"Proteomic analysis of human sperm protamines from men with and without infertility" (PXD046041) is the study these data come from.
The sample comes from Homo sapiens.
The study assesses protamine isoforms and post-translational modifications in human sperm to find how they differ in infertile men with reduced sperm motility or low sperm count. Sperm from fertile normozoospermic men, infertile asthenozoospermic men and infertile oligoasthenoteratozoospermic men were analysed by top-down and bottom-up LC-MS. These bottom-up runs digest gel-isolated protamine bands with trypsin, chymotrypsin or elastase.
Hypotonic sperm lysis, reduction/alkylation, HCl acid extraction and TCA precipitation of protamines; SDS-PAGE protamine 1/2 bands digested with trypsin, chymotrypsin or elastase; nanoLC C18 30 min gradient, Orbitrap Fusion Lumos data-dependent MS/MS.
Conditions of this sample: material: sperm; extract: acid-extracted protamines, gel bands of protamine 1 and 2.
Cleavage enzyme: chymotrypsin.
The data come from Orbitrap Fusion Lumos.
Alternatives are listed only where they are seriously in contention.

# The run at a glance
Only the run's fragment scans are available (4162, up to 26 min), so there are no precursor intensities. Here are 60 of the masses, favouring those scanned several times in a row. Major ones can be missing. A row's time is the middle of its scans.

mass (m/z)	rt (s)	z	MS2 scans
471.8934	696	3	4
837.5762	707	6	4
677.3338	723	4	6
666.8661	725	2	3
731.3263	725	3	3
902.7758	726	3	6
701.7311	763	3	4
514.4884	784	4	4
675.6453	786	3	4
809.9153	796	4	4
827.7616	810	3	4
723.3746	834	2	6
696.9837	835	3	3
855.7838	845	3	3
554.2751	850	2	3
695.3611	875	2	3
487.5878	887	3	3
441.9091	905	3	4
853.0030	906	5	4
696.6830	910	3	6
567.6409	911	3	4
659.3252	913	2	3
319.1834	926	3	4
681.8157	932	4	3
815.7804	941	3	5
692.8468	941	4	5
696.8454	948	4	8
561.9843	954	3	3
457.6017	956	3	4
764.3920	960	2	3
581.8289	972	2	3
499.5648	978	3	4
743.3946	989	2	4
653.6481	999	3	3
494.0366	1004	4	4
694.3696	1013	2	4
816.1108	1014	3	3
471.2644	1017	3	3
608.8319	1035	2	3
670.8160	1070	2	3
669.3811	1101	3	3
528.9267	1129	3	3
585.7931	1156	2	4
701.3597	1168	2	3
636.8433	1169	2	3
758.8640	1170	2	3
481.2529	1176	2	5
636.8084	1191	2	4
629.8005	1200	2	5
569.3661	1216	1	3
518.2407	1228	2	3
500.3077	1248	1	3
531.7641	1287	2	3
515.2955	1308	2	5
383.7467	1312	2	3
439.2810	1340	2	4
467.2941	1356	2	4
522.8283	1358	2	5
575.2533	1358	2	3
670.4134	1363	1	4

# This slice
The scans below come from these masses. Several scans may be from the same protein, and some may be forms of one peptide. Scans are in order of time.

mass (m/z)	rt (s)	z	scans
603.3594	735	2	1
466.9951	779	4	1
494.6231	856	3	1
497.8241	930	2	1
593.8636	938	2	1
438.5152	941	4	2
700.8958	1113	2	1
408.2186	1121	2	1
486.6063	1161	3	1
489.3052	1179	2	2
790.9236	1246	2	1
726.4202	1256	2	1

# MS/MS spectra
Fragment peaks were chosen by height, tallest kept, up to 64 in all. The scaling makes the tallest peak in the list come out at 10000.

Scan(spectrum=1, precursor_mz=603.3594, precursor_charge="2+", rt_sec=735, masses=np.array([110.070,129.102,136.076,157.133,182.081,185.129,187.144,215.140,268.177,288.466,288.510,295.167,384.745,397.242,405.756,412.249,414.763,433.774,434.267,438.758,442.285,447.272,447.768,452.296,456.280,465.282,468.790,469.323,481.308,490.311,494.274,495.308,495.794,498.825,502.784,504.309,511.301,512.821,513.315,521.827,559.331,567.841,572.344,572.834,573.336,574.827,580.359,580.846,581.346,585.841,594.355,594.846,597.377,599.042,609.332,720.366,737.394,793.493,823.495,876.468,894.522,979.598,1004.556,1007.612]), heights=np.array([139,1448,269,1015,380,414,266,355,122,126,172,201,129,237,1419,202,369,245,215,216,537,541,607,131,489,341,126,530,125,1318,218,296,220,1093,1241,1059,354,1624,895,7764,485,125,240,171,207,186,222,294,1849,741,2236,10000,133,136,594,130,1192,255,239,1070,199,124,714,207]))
Peaks accounted for:
ion	m/z
y1 +Y	182.081
y2 +L	295.167
y5 +GRT	609.332
y6 +Q	737.394
y8 2+ +KR	511.301
y9 2+ +L	567.841
b2 +AL	185.129
b4 +KR	469.323
b5 +Q	597.377
b7 2+ +GR	405.756
b8 2+ +T	456.280
b9 2+ +L	512.821
y6-NH3	720.366
y7-NH3	876.468
y8-NH3	1004.556
y8-NH3 2+	502.784
y9-NH3 2+	559.331
b4-NH3	452.296
b5-NH3	580.359
b7-NH3 2+	397.242
b8-NH3	894.522
b8-H2O 2+	447.272
b8-NH3 2+	447.768
b9-NH3	1007.612
b9-NH3 2+	504.309
a2	157.133
precursor-H2O 2+	594.355
precursor-NH3 2+	594.846
internal-TL-CO	187.144
internal-TL	215.140
Imm-Y	136.076
Assignment: ALKRQGRTLY, probability 99%

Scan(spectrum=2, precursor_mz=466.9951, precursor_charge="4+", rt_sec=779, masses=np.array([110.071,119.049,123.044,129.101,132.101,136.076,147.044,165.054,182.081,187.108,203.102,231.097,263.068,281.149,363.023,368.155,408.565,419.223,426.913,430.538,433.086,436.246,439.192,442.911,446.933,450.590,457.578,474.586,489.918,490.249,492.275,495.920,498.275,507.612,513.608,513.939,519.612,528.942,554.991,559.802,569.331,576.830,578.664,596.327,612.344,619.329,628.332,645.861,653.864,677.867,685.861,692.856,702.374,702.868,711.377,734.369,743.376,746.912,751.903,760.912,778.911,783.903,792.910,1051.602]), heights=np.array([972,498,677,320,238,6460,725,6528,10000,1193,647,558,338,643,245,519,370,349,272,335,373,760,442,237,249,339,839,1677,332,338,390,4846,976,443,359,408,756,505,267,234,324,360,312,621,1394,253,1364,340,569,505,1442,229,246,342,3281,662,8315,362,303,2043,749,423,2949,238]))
Peaks accounted for:
ion	m/z
y1 +Y	182.081
y2 +V	281.149
b2 +TE	231.097
b3 +H	368.155
b4 +A	439.192
b9	1051.602
b10 2+ +T	576.830
b11 2+ +A	612.344
b11 3+	408.565
b12 2+ +M[Oxidation]	685.861
b12 3+	457.578
b13 2+ +D	743.376
b13 3+	495.920
b14 2+ +V	792.910
b14 3+	528.942
b13-H2O 2+	734.369
b14-H2O 2+	783.903
a2	203.102
internal-M[Oxidation]D	263.068
Imm-H	110.071
Imm-Y	136.076
Assignment: TEHAKRKTVTAM[Oxidation]DVVY, probability 99%

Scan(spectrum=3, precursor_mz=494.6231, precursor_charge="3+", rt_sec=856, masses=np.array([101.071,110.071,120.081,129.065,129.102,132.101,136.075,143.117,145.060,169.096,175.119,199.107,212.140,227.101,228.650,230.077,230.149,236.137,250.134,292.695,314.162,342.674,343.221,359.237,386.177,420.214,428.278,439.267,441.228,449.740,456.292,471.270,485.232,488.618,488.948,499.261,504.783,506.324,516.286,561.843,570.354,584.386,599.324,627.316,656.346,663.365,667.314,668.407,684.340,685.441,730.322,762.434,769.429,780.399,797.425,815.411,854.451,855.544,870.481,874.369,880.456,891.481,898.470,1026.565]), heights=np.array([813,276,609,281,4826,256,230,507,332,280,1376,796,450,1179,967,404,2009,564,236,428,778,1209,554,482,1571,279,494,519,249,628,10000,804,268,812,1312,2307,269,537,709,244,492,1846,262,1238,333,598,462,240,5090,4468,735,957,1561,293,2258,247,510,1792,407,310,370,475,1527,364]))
Peaks accounted for:
ion	m/z
y1 +R	175.119
y3 +AI	359.237
y4 +P	456.292
y4 2+	228.650
y5 +K	584.386
y5 2+	292.695
y6 +T	685.441
y6 2+	343.221
y8 +GI	855.544
y8 2+	428.278
b3 +RDN	386.177
b4 +I	499.261
b4 2+	250.134
b5 +Q	627.316
b5 2+	314.162
b6 +G	684.340
b6 2+	342.674
b7 +I	797.425
b8 +T	898.470
b8 2+	449.740
b9 +K	1026.565
y4-NH3	439.267
y6-NH3	668.407
b6-NH3	667.314
b7-NH3	780.399
b8-H2O	880.456
b8-NH3 2+	441.228
b9-H2O 2+	504.783
a5	599.324
a6	656.346
a7	769.429
a8	870.481
precursor-H2O 3+	488.618
precursor-NH3 3+	488.948
internal-PA	169.096
internal-TK-H2O	212.140
internal-DN	230.077
internal-TK	230.149
Imm-Q	101.071
Assignment: RDNIQGITKPAIR, probability 99%

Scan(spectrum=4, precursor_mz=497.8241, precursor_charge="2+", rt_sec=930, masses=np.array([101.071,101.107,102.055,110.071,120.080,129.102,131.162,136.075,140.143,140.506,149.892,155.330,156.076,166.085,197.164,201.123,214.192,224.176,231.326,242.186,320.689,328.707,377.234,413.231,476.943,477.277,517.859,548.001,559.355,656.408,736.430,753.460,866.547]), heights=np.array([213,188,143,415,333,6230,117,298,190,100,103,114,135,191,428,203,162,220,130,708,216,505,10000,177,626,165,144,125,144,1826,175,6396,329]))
Peaks accounted for:
ion	m/z
y5	559.355
y6 +P	656.408
y6 2+	328.707
y7 +P	753.460
y7 2+	377.234
y8 +I	866.547
b2 +KI	242.186
y7-NH3	736.430
b2-H2O	224.176
a1	101.107
a2	214.192
internal-VT	201.123
Assignment: KIPPARVTL, probability 99%

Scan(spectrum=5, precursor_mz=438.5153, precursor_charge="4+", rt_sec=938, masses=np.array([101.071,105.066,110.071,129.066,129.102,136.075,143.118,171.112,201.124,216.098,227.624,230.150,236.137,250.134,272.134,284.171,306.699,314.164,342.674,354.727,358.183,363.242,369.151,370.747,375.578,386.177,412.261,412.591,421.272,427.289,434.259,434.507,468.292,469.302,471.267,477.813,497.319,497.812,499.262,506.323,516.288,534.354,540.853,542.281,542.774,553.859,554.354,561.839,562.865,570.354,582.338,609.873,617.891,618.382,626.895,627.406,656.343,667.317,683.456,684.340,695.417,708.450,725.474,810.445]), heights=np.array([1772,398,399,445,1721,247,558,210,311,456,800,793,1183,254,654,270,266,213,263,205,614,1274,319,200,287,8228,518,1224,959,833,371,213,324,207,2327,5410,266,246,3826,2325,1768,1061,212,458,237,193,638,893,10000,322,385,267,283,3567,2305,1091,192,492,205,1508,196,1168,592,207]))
Relative to scan 3, the neutral mass is about 269.18 Da heavier. Recurring here: that scan's b3, b4, b4 2+, b5 2+, b6 and b6 2+. Shifted by that mass, divided by the ion's charge: that scan's y4 to 725.474 (y6 here), y4 2+ to 363.242 (y6 2+ here), y5 2+ to 427.289 (y7 2+ here), y6 2+ to 477.813 (y8 2+ here), y8 2+ to 562.865 (y10 2+ here).
Peaks accounted for:
ion	m/z
y6	725.474
y6 2+	363.242
y7 2+ +K	427.289
y8 2+ +T	477.813
y9 2+ +I	534.354
y10 2+ +G	562.865
y10 3+	375.578
y11 2+ +Q	626.895
b2 +RD	272.134
b3 +N	386.177
b4 +I	499.262
b4 2+	250.134
b5 2+ +Q	314.164
b6 +G	684.340
b6 2+	342.674
y6-NH3	708.450
y6-NH3 2+	354.727
y8-NH3 2+	469.302
y10-H2O 2+	553.859
y10-NH3 2+	554.354
y11-H2O 2+	617.891
y11-NH3 2+	618.382
b3-NH3	369.151
b6-NH3	667.317
a3	358.183
a4	471.267
a6	656.343
precursor-NH3 4+	434.259
internal-GI-CO	143.118
internal-GI	171.112
internal-TK	230.150
Imm-Q	101.071
precursor-NH3 4+ isotope	434.507
Assignment: RDNIQGITKPAIRRL, probability 99%

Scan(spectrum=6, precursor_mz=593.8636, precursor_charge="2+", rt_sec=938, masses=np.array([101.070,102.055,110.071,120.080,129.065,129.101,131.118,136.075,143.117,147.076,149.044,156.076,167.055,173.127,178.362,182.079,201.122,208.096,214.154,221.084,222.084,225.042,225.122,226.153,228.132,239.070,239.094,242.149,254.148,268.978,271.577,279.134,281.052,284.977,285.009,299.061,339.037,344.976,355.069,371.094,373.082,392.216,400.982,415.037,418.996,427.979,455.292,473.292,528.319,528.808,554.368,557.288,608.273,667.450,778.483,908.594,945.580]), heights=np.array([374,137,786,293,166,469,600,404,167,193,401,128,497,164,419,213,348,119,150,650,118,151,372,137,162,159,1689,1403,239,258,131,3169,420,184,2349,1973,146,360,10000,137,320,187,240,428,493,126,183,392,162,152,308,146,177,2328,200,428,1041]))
Peaks accounted for:
ion	m/z
y1 +Y	182.079
y2 +P	279.134
y3 +I	392.216
y8	945.580
y8 2+	473.292
b2 +IQ	242.149
b8	908.594
y9-H2O 2+	528.319
y9-NH3 2+	528.808
b2-NH3	225.122
b7-NH3	778.483
a2	214.154
internal-PKTKV	554.368
internal-PKTKVI	667.450
Imm-Q	101.070
Imm-Y	136.075
Assignment: IQPKTKVIPY, probability 55%

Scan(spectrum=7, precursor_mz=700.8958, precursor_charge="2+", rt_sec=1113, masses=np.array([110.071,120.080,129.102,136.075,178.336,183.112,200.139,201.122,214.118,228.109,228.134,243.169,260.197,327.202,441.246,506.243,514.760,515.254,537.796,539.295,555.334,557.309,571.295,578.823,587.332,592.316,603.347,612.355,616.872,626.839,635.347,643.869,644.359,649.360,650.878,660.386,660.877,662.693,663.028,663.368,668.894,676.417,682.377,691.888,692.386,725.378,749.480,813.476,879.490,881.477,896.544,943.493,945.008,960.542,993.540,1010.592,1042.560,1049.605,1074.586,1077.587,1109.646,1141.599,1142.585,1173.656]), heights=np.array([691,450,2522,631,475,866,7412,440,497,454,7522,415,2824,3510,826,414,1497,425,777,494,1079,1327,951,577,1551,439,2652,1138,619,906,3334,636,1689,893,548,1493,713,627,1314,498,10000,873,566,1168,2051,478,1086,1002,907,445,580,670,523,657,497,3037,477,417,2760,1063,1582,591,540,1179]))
Peaks accounted for:
ion	m/z
y2 +KL	260.197
y5 +RM[Oxidation]I	676.417
y6 +H	813.476
y7 +F	960.542
y8 +N	1074.586
y8 2+	537.796
y9 +V	1173.656
y9 2+	587.332
y10 2+ +L	643.869
b2 +NL	228.134
b3 +V	327.202
b4 +N	441.246
b6 +FH	725.378
b7 +R	881.477
b8 2+ +M[Oxidation]	514.760
b9 +I	1141.599
b9 2+	571.295
b10 2+ +K	635.347
y2-NH3	243.169
y6-CH4SO	749.480
y7-CH4SO	896.544
y8-CH4SO	1010.592
y9-CH4SO 2+	555.334
y9-NH3 2+	578.823
b8-NH3 2+	506.243
b10-NH3 2+	626.839
a2	200.139
precursor-CH4SO 2+	668.894
precursor-H2O 2+	691.888
precursor-NH3 2+	692.386
internal-VN	214.118
Imm-H	110.071
Imm-F	120.080
Assignment: NLVNFHRM[Oxidation]IKL, probability 99%

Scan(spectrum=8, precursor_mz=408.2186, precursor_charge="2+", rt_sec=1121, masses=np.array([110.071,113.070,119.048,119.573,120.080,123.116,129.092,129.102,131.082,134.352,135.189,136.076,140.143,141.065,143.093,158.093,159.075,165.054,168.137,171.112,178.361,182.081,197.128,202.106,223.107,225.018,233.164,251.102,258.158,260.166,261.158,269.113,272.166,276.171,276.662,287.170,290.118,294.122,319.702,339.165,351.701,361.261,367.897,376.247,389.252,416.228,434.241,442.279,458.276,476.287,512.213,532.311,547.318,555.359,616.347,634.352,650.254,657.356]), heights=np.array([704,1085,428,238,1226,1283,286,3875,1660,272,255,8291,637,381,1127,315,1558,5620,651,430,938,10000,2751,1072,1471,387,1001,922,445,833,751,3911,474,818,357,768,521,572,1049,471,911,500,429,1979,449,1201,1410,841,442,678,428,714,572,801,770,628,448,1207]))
Peaks accounted for:
ion	m/z
y1 +Y	182.081
y2 +S	269.113
y5 +KFL	657.356
b2 +GT	159.075
b3 +K	287.170
b4 +F	434.241
b5 +L	547.318
b6 +S	634.352
y2-H2O	251.102
b2-H2O	141.065
b4-H2O	416.228
b6-H2O	616.347
a2	131.082
internal-FL-CO	233.164
internal-FL	261.158
internal-KF	276.171
internal-KFL	389.252
internal-KFLS	476.287
Imm-F	120.080
Imm-Y	136.076
Assignment: GTKFLSY, probability 98%

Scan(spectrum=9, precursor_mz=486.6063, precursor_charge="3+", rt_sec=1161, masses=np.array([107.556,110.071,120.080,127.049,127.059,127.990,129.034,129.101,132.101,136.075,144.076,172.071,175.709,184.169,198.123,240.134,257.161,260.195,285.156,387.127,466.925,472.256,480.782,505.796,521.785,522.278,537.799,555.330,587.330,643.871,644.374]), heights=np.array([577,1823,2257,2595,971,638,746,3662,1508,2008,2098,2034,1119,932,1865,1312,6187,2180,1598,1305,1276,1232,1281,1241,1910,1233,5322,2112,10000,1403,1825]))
Against scan 7, the neutral mass is about 57.02 Da heavier. Shared peaks include that scan's y2, y8 2+, y9 2+ and y10 2+. Moved by the same mass: scan 7's b2 to 285.156 (b3 here).
Peaks accounted for:
ion	m/z
y1 +L	132.101
y2 +K	260.195
y7 2+	480.782
y8 2+ +N	537.799
y9 2+ +V	587.330
y10 2+ +L	643.871
b2 +GN	172.071
b3 +L	285.156
y7-NH3 2+	472.256
y8-CH4SO 2+	505.796
y9-CH4SO 2+	555.330
a2	144.076
a3	257.161
Imm-H	110.071
Imm-F	120.080
y10 2+ isotope	644.374
Assignment: GNLVNFHRM[Oxidation]IKL, probability 85%; else GNLVNFH[Oxidation]RMIKL, probability 15%
The fragments leave the site open.

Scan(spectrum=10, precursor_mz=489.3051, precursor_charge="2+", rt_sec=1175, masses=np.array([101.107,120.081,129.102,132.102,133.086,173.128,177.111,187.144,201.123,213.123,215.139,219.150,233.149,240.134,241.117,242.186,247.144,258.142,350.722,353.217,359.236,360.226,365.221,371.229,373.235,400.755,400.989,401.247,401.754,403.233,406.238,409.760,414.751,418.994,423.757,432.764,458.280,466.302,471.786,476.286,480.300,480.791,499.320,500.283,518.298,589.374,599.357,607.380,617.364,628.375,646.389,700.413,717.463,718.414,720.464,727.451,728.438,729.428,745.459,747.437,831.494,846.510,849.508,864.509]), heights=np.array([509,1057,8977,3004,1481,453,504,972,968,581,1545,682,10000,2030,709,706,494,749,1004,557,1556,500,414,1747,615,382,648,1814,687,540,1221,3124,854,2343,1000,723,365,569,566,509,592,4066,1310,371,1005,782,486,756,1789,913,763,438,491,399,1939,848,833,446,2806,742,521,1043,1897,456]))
Peaks accounted for:
ion	m/z
y1 +L	132.102
y2 +T	233.149
y5 +KFV	607.380
y6 +L	720.464
y7 +E	849.508
b2 +KE	258.142
b3 +L	371.229
b4 +K	499.320
b5 +F	646.389
b6 +V	745.459
b6 2+	373.235
b7 +T	846.510
b7 2+	423.757
y2-H2O	215.139
y5-H2O	589.374
y7-H2O	831.494
b2-H2O	240.134
b2-NH3	241.117
b3-H2O	353.217
b5-H2O	628.375
b6-H2O	727.451
b6-NH3	728.438
b7-H2O 2+	414.751
a1	101.107
a6	717.463
precursor-H2O 2+	480.300
precursor-NH3 2+	480.791
internal-VT-CO	173.128
internal-VT	201.123
internal-FV-CO	219.150
internal-LK	242.186
internal-FV	247.144
internal-KFVT	476.286
internal-ELKF	518.298
Imm-F	120.081
Assignment: KELKFVTL, probability 99%

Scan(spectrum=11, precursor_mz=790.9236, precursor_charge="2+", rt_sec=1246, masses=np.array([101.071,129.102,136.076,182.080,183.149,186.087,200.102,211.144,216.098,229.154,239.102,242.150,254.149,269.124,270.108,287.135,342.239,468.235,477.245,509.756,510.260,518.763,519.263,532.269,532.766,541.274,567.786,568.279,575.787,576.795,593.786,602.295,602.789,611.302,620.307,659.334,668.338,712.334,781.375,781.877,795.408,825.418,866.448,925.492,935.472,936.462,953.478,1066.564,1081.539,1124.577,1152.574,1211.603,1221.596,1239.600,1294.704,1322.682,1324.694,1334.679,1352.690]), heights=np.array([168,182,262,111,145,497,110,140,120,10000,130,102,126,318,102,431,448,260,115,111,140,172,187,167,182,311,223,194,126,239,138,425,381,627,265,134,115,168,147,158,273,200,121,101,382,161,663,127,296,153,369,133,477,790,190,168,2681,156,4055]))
Peaks accounted for:
ion	m/z
y2 +PL	229.154
y3 +I	342.239
b11	1124.577
b12 +D	1239.600
b12 2+	620.307
b13 +I	1352.690
y2-H2O	211.144
b12-H2O	1221.596
b12-H2O 2+	611.302
b13-H2O	1334.679
b13-NH3 2+	668.338
a12	1211.603
a13	1324.694
internal-QA	200.102
internal-PNG	269.124
Imm-Q	101.071
Assignment: RVPNGAKQADSDIPL, probability 90%

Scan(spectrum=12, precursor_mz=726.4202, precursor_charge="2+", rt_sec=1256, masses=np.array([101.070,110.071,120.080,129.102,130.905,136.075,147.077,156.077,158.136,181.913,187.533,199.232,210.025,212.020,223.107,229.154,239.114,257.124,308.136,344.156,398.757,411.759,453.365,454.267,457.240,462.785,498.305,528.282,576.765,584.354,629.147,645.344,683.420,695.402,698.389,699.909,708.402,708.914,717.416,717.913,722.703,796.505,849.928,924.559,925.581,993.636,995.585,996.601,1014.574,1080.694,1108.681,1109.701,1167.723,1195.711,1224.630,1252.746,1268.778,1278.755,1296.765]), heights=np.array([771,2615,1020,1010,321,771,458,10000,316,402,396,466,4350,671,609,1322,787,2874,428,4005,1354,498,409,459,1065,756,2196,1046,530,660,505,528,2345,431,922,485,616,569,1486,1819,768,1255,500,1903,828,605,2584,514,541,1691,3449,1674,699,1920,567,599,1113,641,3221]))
Peaks accounted for:
ion	m/z
y1 +H	156.077
y2 +T	257.124
y3 +S	344.156
y4 +I	457.240
y5 +A	528.282
b5	584.354
b6 +V	683.420
b7 +L	796.505
b7 2+	398.757
b8 +Q	924.559
b8 2+	462.785
b9 +A	995.585
b9 2+	498.305
b10 +I	1108.681
b11 +S	1195.711
b12 +T	1296.765
y2-H2O	239.114
b8-NH3 2+	454.267
b12-H2O	1278.755
a10	1080.694
a11	1167.723
precursor-H2O 2+	717.416
precursor-NH3 2+	717.913
Imm-Q	101.070
Imm-H	110.071
Assignment: RVSQLVLQAISTH, probability 99%

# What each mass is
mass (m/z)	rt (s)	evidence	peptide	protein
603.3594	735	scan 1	ALKRQGRTLY	H4C1
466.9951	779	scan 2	TEHAKRKTVTAM[Oxidation]DVVY	H4C1
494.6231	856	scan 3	RDNIQGITKPAIR	H4C1
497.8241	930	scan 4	KIPPARVTL	CFAP126
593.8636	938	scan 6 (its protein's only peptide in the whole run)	IQPKTKVIPY (uncertain)	CSN1S2 of Bos taurus, a contaminant, if the peptide is right (rests on one peptide)
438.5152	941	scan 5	RDNIQGITKPAIRRL	H4C1
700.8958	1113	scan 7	NLVNFHRM[Oxidation]IKL	PLA2G2A
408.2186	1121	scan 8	GTKFLSY	PLA2G2A
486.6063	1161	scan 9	GNLVNFHRM[Oxidation]IKL (site uncertain)	PLA2G2A
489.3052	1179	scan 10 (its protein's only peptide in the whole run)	KELKFVTL	ACP3 (rests on one peptide)
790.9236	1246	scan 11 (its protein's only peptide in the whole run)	RVPNGAKQADSDIPL	MRPL58 (rests on one peptide)
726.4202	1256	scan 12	RVSQLVLQAISTH	H1-7

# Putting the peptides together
- Scans 1, 2, 3 and 5: 4 peptides of Histone H4 (H4C1, P62805). These scans cover residues 24-38 and 74-99 of its 103 residues.
- Scans 7, 8 and 9: 3 peptides of Phospholipase A2, membrane associated (PLA2G2A, P14555). These scans cover residues 20-31 and 80-86 of its 144 residues.